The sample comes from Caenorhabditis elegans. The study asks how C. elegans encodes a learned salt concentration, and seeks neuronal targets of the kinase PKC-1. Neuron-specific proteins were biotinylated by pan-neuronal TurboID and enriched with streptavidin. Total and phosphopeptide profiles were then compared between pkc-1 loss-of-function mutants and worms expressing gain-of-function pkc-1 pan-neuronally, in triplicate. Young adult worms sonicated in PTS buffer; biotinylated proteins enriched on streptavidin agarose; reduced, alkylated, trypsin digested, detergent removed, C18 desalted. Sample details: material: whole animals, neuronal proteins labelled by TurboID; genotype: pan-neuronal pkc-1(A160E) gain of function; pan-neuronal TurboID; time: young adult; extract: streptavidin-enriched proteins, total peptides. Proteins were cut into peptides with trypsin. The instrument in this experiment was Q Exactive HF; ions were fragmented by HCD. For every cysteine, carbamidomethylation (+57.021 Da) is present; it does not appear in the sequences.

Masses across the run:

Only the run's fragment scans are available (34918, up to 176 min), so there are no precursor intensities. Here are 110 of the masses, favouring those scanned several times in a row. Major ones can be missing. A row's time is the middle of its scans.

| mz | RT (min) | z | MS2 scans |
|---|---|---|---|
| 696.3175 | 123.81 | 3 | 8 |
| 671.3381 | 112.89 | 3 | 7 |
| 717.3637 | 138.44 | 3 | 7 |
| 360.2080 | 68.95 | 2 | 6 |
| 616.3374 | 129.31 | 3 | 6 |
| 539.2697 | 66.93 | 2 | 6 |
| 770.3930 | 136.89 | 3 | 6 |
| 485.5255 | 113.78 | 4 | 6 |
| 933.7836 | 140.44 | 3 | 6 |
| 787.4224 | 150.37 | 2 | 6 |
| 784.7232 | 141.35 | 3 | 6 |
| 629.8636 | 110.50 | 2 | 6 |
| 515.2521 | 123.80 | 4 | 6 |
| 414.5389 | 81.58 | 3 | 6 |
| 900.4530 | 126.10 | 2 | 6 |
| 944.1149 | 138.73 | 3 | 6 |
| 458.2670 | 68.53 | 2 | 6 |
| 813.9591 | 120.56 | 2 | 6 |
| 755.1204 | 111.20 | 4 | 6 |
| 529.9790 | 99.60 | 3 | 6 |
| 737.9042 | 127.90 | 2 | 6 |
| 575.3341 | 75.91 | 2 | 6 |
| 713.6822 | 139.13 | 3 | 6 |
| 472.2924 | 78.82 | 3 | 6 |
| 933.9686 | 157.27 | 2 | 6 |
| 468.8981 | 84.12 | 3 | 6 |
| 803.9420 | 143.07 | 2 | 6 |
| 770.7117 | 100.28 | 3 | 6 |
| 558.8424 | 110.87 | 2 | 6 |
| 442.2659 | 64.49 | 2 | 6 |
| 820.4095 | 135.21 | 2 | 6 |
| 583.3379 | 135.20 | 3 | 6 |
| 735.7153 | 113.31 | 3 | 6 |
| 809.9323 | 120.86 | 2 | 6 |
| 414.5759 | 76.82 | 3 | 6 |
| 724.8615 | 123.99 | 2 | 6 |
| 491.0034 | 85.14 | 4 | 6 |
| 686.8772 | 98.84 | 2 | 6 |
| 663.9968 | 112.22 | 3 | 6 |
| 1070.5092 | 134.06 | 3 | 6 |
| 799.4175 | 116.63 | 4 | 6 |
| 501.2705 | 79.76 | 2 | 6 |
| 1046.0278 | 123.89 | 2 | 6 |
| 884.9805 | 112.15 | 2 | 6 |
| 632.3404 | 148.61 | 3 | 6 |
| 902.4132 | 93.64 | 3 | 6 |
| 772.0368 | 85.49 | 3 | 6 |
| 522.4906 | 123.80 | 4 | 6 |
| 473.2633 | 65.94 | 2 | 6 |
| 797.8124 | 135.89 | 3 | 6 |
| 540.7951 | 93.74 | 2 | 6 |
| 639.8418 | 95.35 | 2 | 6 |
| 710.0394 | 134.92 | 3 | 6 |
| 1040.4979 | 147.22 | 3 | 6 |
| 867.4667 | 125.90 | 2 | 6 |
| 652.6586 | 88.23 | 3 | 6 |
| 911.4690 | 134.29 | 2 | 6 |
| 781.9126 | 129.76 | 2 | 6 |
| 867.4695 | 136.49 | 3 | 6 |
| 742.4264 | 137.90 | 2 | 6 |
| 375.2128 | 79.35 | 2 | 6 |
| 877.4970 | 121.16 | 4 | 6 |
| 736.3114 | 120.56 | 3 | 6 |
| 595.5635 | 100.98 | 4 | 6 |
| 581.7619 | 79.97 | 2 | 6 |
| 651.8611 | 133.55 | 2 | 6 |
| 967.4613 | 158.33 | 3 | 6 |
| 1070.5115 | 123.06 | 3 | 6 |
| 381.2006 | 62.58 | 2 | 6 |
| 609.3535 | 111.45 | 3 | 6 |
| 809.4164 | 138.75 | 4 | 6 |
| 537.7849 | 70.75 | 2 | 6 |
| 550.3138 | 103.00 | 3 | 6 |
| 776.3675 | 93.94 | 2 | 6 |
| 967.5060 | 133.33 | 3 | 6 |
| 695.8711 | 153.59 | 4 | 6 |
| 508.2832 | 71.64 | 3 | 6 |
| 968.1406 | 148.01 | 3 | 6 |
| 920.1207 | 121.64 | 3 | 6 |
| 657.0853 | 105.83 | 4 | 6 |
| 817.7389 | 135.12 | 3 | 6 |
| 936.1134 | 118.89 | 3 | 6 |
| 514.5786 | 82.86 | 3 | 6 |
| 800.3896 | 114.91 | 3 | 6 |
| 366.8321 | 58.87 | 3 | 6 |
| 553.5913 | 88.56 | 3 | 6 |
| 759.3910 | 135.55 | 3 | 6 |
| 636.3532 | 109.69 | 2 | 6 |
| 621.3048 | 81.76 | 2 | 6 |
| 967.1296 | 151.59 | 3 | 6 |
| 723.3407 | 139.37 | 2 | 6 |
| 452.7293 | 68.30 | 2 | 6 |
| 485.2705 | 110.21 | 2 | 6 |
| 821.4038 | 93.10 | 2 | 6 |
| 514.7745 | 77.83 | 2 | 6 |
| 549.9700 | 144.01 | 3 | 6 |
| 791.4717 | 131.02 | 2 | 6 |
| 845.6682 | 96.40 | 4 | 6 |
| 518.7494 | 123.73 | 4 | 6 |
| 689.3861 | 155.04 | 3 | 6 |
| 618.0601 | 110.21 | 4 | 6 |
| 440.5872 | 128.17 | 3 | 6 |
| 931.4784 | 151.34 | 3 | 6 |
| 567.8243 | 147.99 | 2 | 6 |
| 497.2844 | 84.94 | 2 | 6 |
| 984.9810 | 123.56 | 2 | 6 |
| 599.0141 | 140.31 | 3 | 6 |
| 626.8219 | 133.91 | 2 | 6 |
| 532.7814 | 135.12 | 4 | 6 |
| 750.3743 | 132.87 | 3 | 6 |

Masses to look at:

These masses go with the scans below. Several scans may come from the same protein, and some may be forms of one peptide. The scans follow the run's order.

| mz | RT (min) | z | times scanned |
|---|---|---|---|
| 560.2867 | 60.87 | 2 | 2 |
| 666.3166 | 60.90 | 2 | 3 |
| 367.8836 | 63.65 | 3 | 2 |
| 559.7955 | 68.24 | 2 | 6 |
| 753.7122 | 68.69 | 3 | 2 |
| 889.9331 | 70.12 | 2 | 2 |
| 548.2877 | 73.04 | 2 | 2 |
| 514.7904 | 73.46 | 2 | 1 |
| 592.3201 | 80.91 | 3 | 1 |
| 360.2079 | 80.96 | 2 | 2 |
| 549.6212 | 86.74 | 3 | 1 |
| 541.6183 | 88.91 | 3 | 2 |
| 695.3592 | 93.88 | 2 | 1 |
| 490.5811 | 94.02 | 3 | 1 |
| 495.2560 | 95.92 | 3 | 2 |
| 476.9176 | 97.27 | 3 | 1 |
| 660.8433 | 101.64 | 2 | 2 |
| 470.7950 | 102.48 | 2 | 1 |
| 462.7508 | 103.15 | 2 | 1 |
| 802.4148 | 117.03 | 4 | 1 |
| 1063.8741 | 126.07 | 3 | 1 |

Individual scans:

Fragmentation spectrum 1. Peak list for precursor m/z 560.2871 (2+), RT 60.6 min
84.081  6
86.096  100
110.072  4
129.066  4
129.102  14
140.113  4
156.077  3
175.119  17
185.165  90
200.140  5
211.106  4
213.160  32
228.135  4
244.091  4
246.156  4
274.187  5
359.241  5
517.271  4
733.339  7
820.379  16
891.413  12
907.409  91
Sequence: VLSSSENEVR (confidence 99%)
Explained peaks: 86.096 (imm. L/I) | 175.119 (y1) | 185.165 (a2) | 213.160 (b2) | 244.091 (internal EN) | 274.187 (y2) | 517.271 (y4) | 733.339 (y6) | 820.379 (y7) | 907.409 (y8)

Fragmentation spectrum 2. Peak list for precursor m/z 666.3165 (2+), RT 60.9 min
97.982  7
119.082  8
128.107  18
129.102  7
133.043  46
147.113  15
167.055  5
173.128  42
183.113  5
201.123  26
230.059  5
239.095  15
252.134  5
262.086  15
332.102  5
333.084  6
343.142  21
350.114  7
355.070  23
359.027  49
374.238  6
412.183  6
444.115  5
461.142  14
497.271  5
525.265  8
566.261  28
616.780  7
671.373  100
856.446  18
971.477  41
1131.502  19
Sequence: unknown

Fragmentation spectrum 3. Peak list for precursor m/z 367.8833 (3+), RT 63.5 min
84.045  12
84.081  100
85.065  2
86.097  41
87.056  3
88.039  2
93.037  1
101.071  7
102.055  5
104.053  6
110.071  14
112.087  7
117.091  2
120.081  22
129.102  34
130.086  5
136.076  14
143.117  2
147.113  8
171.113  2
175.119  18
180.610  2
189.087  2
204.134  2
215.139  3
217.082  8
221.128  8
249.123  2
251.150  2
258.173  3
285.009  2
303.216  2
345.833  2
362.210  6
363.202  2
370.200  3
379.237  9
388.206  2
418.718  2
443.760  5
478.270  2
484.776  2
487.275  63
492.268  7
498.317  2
Sequence: KSELEALRR (confidence 98%)
Explained peaks: 84.045 (imm. E-H2O) | 84.081 (imm. K-NH3) | 86.097 (imm. L/I) | 102.055 (imm. E) | 112.087 (imm. R-NH3) | 175.119 (y1) | 258.173 (y4^2+) | 362.210 (precursor-NH3^3+) | 379.237 (y6^2+) | 443.760 (y7^2+) | 478.270 (y8-H2O^2+) | 487.275 (y8^2+) | 498.317 (y4-NH3)

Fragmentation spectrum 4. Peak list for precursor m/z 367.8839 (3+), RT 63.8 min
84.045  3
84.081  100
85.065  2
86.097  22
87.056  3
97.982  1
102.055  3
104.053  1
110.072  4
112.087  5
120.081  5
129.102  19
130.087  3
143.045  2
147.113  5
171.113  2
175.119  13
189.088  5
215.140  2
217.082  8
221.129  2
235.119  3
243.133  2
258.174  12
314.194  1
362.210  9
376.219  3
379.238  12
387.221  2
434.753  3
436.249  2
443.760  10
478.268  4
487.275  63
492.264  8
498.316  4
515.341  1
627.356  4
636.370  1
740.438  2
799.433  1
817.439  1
The same precursor as scan 3 and at about the same time. Shared peaks include scan 3's y1, y4^2+, y6^2+, y7^2+ and y8^2+.
Sequence: KSELEALRR (confidence 99%)
Explained peaks: 84.045 (imm. E-H2O) | 84.081 (imm. K-NH3) | 86.097 (imm. L/I) | 102.055 (imm. E) | 112.087 (imm. R-NH3) | 175.119 (y1) | 189.088 (internal SE-CO) | 215.140 (internal EL-CO) | 217.082 (internal SE) | 243.133 (internal EL) | 258.174 (y4^2+) | 314.194 (y2-NH3) | 362.210 (precursor-NH3^3+) | 379.238 (y6^2+) | 434.753 (y7-H2O^2+) | 443.760 (y7^2+) | 478.268 (y8-H2O^2+) | 487.275 (y8^2+) | 498.316 (y4-NH3) | 515.341 (y4) | 627.356 (y5-NH3) | 740.438 (y6-NH3)

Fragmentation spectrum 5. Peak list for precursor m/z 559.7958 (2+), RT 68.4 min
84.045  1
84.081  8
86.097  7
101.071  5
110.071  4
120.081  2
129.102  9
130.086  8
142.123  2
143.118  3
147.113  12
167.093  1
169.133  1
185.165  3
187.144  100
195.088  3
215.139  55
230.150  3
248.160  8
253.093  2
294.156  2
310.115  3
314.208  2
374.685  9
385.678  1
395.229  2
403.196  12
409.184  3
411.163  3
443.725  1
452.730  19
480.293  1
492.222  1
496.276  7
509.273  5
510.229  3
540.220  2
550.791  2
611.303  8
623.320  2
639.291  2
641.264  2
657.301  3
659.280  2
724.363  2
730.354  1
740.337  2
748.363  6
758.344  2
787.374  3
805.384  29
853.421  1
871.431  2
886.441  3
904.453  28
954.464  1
Sequence: unknown

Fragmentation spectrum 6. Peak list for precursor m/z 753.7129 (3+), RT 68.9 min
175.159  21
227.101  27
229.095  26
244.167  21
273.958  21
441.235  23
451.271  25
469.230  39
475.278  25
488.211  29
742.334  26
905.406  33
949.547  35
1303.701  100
Sequence: SANNTPELEPGAEPPQKSPAPK (confidence 60%)
Explained peaks: 227.101 (internal PE) | 229.095 (internal NN) | 244.167 (y2) | 441.235 (internal TPEL) | 451.271 (internal PPQK) | 469.230 (internal PELE) | 475.278 (y9^2+) | 488.211 (b5) | 949.547 (y9) | 1303.701 (y13)

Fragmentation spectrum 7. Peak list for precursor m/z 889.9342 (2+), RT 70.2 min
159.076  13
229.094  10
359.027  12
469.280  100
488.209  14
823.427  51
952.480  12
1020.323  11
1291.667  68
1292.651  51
Sequence: SANNTPELEPGAEPPQK (confidence 90%)
Explained peaks: 159.076 (b2) | 229.094 (internal NN) | 469.280 (y4) | 488.209 (b5) | 823.427 (y8) | 952.480 (y9) | 1291.667 (y12)

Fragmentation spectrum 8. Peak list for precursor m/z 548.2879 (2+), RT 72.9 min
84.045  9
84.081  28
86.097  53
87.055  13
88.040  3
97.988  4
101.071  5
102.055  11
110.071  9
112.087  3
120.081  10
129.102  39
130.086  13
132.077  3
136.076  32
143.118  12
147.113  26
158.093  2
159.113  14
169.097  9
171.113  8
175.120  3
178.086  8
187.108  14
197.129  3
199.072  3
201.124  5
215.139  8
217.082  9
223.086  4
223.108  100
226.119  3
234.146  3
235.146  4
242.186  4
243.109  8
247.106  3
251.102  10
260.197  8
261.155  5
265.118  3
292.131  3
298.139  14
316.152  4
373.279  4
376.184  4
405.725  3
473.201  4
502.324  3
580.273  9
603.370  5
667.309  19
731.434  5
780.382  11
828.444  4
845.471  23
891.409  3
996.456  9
Sequence: SYNQTEILK (confidence 99%)
Explained peaks: 84.045 (imm. E-H2O) | 84.081 (imm. K-NH3) | 86.097 (imm. L/I) | 87.055 (imm. N) | 101.071 (imm. Q) | 102.055 (imm. E) | 129.102 (y1-H2O) | 130.086 (y1-NH3) | 136.076 (imm. Y) | 147.113 (y1) | 223.108 (a2) | 242.186 (y2-H2O) | 243.109 (internal NQ) | 251.102 (b2) | 260.197 (y2) | 373.279 (y3) | 473.201 (internal NQTE) | 502.324 (y4) | 603.370 (y5) | 731.434 (y6) | 828.444 (y7-NH3) | 845.471 (y7)

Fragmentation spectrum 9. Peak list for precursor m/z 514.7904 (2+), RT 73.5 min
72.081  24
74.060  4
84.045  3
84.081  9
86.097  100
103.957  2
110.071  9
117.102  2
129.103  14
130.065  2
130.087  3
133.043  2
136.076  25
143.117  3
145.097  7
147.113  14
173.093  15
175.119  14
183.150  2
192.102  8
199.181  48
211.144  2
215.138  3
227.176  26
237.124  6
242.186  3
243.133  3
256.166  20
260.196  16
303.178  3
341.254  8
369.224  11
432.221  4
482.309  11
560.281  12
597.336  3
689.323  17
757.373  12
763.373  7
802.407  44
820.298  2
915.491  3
Sequence: LLLEQEQR (confidence 99%)
Explained peaks: 84.045 (imm. E-H2O) | 86.097 (imm. L/I) | 175.119 (y1) | 199.181 (a2) | 215.138 (internal LE-CO) | 227.176 (b2) | 243.133 (internal LE) | 303.178 (y2) | 432.221 (y3) | 560.281 (y4) | 689.323 (y5) | 802.407 (y6) | 915.491 (y7)
Probable second peptide in the scan: TAVCDIPPR, charge 2, m/z 514.76; its peaks: 173.093 (b2) | 369.224 (y3) | 482.309 (y4) | 597.336 (y5) | 757.373 (y6)

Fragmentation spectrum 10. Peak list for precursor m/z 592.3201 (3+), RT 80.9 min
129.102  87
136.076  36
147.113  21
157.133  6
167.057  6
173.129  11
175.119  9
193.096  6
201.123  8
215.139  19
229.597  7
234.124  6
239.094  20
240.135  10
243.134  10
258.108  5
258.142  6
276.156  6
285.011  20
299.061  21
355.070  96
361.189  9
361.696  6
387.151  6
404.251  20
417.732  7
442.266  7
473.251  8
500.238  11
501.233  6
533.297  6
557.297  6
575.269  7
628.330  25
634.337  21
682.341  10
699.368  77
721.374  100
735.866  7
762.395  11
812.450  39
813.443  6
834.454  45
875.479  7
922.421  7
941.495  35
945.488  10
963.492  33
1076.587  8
Sequence: KAIEDAALELSTEKEK (confidence 99%)
Explained peaks: 129.102 (y1-H2O) | 147.113 (y1) | 173.129 (internal LS-CO) | 201.123 (internal LS) | 215.139 (internal IE-CO) | 243.134 (internal IE) | 258.108 (internal DAA) | 258.142 (y2-H2O) | 276.156 (y2) | 361.189 (y6^2+) | 387.151 (internal EDAA) | 404.251 (y3) | 417.732 (y7^2+) | 442.266 (b4) | 473.251 (y8-H2O^2+) | 533.297 (y4) | 557.297 (b5) | 628.330 (b6) | 634.337 (y5) | 682.341 (b7-NH3) | 699.368 (b7) | 721.374 (y6) | 812.450 (b8) | 834.454 (y7) | 941.495 (b9) | 945.488 (y8-H2O) | 963.492 (y8) | 1076.587 (y9)

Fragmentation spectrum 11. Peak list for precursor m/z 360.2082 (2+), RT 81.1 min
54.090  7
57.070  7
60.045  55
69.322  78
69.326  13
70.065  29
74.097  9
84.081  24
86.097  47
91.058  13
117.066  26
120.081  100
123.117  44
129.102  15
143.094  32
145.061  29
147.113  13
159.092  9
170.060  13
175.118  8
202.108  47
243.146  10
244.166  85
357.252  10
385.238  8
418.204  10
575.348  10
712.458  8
Sequence: SGFALPK (confidence 95%)
Explained peaks: 60.045 (a1) | 70.065 (imm. P) | 84.081 (imm. K-NH3) | 86.097 (imm. L/I) | 117.066 (a2) | 120.081 (imm. F) | 129.102 (y1-H2O) | 145.061 (b2) | 147.113 (y1) | 244.166 (y2) | 357.252 (y3) | 575.348 (y5)

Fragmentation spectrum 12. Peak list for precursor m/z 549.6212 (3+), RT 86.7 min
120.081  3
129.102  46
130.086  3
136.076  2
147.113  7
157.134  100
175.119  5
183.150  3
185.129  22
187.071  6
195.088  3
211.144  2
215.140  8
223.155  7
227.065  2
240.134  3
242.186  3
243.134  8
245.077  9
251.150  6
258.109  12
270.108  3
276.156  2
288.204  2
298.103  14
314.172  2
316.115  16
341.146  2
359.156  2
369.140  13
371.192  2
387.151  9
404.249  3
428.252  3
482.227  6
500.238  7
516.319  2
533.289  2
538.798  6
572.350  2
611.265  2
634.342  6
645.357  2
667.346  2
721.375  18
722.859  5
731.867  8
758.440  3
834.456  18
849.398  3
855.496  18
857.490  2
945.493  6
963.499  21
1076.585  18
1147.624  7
Relative to scan 10, the neutral mass is about 128.10 Da lighter. Shared peaks include scan 10's y2, y3, y4, y5, y6, y7, y8 and y9. Moved by the same mass: that scan's b4 to 314.172 (b3 here), b6 to 500.238 (b5 here).
Sequence: AIEDAALELSTEKEK (confidence 99%)
Explained peaks: 129.102 (y1-H2O) | 130.086 (y1-NH3) | 147.113 (y1) | 157.134 (a2) | 185.129 (b2) | 187.071 (internal DA) | 215.140 (internal IE-CO) | 227.065 (internal ED-H2O) | 243.134 (internal IE) | 245.077 (internal ED) | 258.109 (internal DAA) | 276.156 (y2) | 298.103 (internal EDA-H2O) | 314.172 (b3) | 316.115 (internal EDA) | 371.192 (internal DAAL) | 387.151 (internal EDAA) | 404.249 (y3) | 482.227 (b5-H2O) | 500.238 (b5) | 533.289 (y4) | 538.798 (y9^2+) | 634.342 (y5) | 667.346 (y12^2+) | 721.375 (y6) | 722.859 (y13-H2O^2+) | 731.867 (y13^2+) | 834.456 (y7) | 945.493 (y8-H2O) | 963.499 (y8) | 1076.585 (y9) | 1147.624 (y10)

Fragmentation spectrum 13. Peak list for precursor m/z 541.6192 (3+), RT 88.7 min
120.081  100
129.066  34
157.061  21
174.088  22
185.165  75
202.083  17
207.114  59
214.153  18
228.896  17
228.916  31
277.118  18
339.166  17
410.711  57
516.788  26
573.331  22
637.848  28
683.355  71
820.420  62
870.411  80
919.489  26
Sequence: NSFELLVHAQTHAR (confidence 99%)
Explained peaks: 120.081 (imm. F) | 174.088 (a2) | 202.083 (b2) | 277.118 (internal FE) | 410.711 (y7^2+) | 516.788 (y9^2+) | 573.331 (y10^2+) | 637.848 (y11^2+) | 683.355 (y6) | 820.420 (y7) | 919.489 (y8)

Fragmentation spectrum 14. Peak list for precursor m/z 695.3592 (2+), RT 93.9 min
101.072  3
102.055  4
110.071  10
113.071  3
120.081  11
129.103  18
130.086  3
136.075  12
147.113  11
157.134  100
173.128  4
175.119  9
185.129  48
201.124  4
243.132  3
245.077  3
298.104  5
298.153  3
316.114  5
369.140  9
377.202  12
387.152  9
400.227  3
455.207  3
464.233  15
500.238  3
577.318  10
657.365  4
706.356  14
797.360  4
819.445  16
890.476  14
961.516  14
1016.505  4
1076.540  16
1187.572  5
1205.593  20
Relative to scan 12, this peptide measures about 257.14 Da lighter. Recurring here: that scan's b2, b5 and y1. Shifted by that mass: that scan's y5 to 377.202 (y3 here), y6 to 464.233 (y4 here), y7 to 577.318 (y5 here), y8 to 706.356 (y6 here), y9 to 819.445 (y7 here).
Sequence: AIEDAALELSTEK (confidence 99%)
Explained peaks: 102.055 (imm. E) | 129.103 (y1-H2O) | 130.086 (y1-NH3) | 147.113 (y1) | 157.134 (a2) | 173.128 (internal LS-CO) | 185.129 (b2) | 201.124 (internal LS) | 243.132 (internal IE) | 245.077 (internal ED) | 298.104 (internal EDA-H2O) | 316.114 (internal EDA) | 377.202 (y3) | 387.152 (internal EDAA) | 464.233 (y4) | 500.238 (b5) | 577.318 (y5) | 706.356 (y6) | 819.445 (y7) | 890.476 (y8) | 961.516 (y9) | 1076.540 (y10) | 1187.572 (y11-H2O) | 1205.593 (y11)

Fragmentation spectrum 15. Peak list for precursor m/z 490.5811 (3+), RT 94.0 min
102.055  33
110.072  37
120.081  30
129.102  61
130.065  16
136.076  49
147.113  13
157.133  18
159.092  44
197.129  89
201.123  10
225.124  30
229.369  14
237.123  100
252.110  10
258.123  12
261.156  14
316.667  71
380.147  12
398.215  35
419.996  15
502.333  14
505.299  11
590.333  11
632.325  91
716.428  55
Sequence: (pyro)-QLENWAIPHHNK (confidence 90%)
Explained peaks: 102.055 (imm. E) | 110.072 (imm. H) | 129.102 (y1-H2O) | 147.113 (y1) | 159.092 (imm. W) | 197.129 (a2) | 225.124 (b2) | 252.110 (internal HN) | 258.123 (internal WA) | 261.156 (y2) | 316.667 (y5^2+) | 398.215 (y3) | 632.325 (y5)

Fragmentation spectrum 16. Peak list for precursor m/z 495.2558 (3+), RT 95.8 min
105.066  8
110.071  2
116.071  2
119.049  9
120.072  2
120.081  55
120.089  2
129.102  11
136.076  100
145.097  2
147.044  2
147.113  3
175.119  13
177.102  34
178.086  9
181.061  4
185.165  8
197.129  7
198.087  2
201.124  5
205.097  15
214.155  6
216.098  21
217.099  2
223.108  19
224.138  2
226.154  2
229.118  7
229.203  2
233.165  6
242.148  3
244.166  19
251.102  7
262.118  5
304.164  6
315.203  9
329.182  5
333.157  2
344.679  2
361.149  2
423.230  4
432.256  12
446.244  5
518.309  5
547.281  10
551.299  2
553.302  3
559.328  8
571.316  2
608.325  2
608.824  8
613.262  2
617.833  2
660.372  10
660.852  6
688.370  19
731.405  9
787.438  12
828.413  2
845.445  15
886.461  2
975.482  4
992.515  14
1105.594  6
Sequence: YSQLFNALDKER (confidence 99%)
Explained peaks: 120.081 (imm. F) | 136.076 (imm. Y) | 175.119 (y1) | 198.087 (internal SQ-H2O) | 201.124 (internal LD-CO) | 214.155 (internal QL-CO) | 216.098 (internal SQ) | 217.099 (internal SQ 13C) | 223.108 (a2) | 229.118 (internal LD) | 242.148 (internal QL) | 251.102 (b2) | 262.118 (internal FN) | 304.164 (y2) | 329.182 (internal SQL) | 333.157 (internal FNA) | 361.149 (b3-H2O) | 423.230 (y7^2+) | 432.256 (y3) | 547.281 (y4) | 553.302 (y9^2+) | 608.325 (y10-H2O^2+) | 608.824 (y10-NH3^2+) | 660.372 (y5) | 660.852 (y11^2+) | 731.405 (y6) | 828.413 (y7-NH3) | 845.445 (y7) | 975.482 (y8-NH3) | 992.515 (y8) | 1105.594 (y9)

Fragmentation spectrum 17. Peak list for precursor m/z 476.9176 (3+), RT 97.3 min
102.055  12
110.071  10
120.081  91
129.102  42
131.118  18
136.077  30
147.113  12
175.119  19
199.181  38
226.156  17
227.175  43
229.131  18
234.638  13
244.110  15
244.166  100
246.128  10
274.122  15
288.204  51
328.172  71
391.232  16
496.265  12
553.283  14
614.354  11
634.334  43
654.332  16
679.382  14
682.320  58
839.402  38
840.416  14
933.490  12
Sequence: GRNPAGEIGWFPK (confidence 99%)
Explained peaks: 102.055 (imm. E) | 120.081 (imm. F) | 129.102 (y1-H2O) | 147.113 (y1) | 226.156 (y2-H2O) | 244.110 (internal GW) | 244.166 (y2) | 328.172 (b3) | 391.232 (y3) | 496.265 (b5) | 553.283 (b6) | 634.334 (y5) | 654.332 (a7) | 682.320 (b7) | 933.490 (y8)

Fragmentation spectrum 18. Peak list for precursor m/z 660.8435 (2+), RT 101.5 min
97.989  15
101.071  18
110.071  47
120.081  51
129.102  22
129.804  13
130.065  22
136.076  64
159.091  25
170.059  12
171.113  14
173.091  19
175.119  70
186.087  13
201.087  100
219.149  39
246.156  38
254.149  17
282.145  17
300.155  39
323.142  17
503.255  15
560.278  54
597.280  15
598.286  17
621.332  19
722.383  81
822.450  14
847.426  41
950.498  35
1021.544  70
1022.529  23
Sequence: EAVAEVTGFIER (confidence 99%)
Explained peaks: 120.081 (imm. F) | 171.113 (internal AV) | 173.091 (a2) | 175.119 (y1) | 201.087 (b2) | 282.145 (b3-H2O) | 300.155 (b3) | 621.332 (y5) | 722.383 (y6) | 950.498 (y8)

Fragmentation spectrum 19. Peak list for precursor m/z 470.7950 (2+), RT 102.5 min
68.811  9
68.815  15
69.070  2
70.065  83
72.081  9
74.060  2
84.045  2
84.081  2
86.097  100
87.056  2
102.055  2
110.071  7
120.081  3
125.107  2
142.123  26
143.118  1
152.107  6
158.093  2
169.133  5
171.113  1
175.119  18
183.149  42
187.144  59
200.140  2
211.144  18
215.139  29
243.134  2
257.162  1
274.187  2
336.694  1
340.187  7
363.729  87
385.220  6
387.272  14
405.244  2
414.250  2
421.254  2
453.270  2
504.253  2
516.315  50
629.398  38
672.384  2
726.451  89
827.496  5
Sequence: ITPLELVR (confidence 99%)
Explained peaks: 70.065 (imm. P) | 72.081 (imm. V) | 74.060 (imm. T) | 84.045 (imm. E-H2O) | 86.097 (imm. L/I) | 102.055 (imm. E) | 158.093 (y1-NH3) | 175.119 (y1) | 183.149 (internal PL-CO) | 187.144 (a2) | 211.144 (internal PL) | 215.139 (b2) | 243.134 (internal LE) | 257.162 (y2-NH3) | 274.187 (y2) | 340.187 (internal PLE) | 363.729 (y6^2+) | 387.272 (y3) | 405.244 (y7-H2O^2+) | 414.250 (y7^2+) | 453.270 (internal PLEL) | 516.315 (y4) | 629.398 (y5) | 726.451 (y6) | 827.496 (y7)

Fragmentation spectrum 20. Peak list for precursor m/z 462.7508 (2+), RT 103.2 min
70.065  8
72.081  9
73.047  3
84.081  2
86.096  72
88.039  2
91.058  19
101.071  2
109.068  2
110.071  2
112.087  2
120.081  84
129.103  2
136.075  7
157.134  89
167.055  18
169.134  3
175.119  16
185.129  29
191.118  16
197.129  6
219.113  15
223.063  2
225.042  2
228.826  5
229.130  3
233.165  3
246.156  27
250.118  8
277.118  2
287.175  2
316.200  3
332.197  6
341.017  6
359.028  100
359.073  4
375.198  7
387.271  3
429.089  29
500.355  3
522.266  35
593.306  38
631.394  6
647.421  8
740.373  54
Sequence: ALFAFEAR (confidence 99%)
Explained peaks: 86.096 (imm. L/I) | 112.087 (imm. R-NH3) | 120.081 (imm. F) | 157.134 (a2) | 175.119 (y1) | 185.129 (b2) | 191.118 (internal FA-CO) | 219.113 (internal FA) | 229.130 (y2-NH3) | 246.156 (y2) | 277.118 (internal FE) | 332.197 (b3) | 375.198 (y3) | 522.266 (y4) | 593.306 (y5) | 740.373 (y6)

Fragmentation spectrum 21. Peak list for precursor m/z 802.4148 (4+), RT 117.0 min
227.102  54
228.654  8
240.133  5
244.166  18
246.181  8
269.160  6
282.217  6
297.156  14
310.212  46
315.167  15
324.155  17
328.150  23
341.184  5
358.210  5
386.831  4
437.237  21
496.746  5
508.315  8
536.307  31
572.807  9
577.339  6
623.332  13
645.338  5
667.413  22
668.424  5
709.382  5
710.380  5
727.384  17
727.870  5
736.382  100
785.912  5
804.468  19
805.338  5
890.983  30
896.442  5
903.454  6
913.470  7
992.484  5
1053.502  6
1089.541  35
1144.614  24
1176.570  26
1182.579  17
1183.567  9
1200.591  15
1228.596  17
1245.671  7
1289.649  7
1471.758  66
Sequence: QKDELIADWTPEPLVPETPQDHPVLNPK (confidence 90%)
Explained peaks: 227.102 (internal PE) | 240.133 (b2-NH3) | 244.166 (y2) | 310.212 (internal PLV) | 324.155 (internal PEP) | 328.150 (internal TPE) | 341.184 (y3-NH3) | 358.210 (y3) | 437.237 (internal PEPL) | 536.307 (internal PEPLV) | 572.807 (y10^2+) | 623.332 (y11^2+) | 667.413 (y6) | 709.382 (b6-H2O) | 710.380 (b6-NH3) | 727.870 (y13-NH3^2+) | 736.382 (y13^2+) | 785.912 (y14^2+) | 804.468 (y7) | 890.983 (y16^2+) | 896.442 (b8-NH3) | 913.470 (b8) | 1144.614 (y10) | 1182.579 (b10-H2O) | 1183.567 (b10-NH3) | 1200.591 (b10) | 1245.671 (y11) | 1471.758 (y13)

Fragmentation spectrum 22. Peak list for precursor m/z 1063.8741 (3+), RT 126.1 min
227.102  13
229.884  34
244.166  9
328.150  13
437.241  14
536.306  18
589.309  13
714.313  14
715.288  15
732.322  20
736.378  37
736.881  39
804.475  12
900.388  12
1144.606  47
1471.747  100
Compared with scan 21, the neutral mass is about 17.03 Da lighter. Recurring here: scan 21's y2, y7, y10, y13 and y13^2+.
Sequence: (pyro)-QKDELIADWTPEPLVPETPQDHPVLNPK (confidence 60%)
Explained peaks: 227.102 (internal PE) | 244.166 (y2) | 328.150 (internal TPE) | 437.241 (internal PEPL) | 536.306 (internal PEPLV) | 736.378 (y13^2+) | 736.881 (y13^2+ 13C) | 804.475 (y7) | 1144.606 (y10) | 1471.747 (y13)

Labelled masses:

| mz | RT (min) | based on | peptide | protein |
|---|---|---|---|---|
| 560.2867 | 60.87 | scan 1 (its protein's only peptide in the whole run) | VLSSSENEVR | DUF7087 domain-containing protein (Q9N431) (rests on one peptide) |
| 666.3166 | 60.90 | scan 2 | unassigned | - |
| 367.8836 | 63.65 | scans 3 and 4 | KSELEALRR | itsn-1 |
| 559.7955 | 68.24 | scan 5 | unassigned | - |
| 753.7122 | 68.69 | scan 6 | SANNTPELEPGAEPPQKSPAPK (uncertain) | itsn-1, if the peptide is right |
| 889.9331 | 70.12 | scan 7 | SANNTPELEPGAEPPQK | itsn-1 |
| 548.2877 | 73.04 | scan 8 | SYNQTEILK | itsn-1 |
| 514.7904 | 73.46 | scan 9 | LLLEQEQR | sptl-1 |
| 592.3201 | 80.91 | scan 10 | KAIEDAALELSTEKEK | itsn-1 |
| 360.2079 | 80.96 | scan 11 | SGFALPK | itsn-1 |
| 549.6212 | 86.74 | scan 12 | AIEDAALELSTEKEK | itsn-1 |
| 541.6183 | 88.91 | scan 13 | NSFELLVHAQTHAR | itsn-1 |
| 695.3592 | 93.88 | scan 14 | AIEDAALELSTEK | itsn-1 |
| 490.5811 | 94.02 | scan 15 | (pyro)-QLENWAIPHHNK | itsn-1 |
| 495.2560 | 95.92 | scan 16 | YSQLFNALDKER | itsn-1 |
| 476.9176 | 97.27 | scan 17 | GRNPAGEIGWFPK | itsn-1 |
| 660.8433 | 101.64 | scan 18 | EAVAEVTGFIER | itsn-1 |
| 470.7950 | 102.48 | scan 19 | ITPLELVR | itsn-1 |
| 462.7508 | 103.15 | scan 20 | ALFAFEAR | itsn-1 |
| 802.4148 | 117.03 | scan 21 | QKDELIADWTPEPLVPETPQDHPVLNPK | sptl-1 |
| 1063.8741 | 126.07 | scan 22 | (pyro)-QKDELIADWTPEPLVPETPQDHPVLNPK (uncertain) | sptl-1, if the peptide is right |

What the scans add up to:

- Scans 3, 4, 7, 8, 10, 11, 12, 13, 14, 15, 16, 17, 18, 19 and 20: 14 peptides of Intersectin-1 (itsn-1, A0A0K3AS36). These scans cover residues 166-177, 180-191, 246-260, 268-284, 442-453, 502-510, 517-541, 564-577, 670-677 and 821-833 of its 1087 residues. Scan 6 may belong here too.
- Scans 9 and 21: 2 peptides of Serine palmitoyltransferase 1 (sptl-1, P91079). These scans cover residues 44-71 and 208-215 of its 458 residues. Scan 22 may belong here too.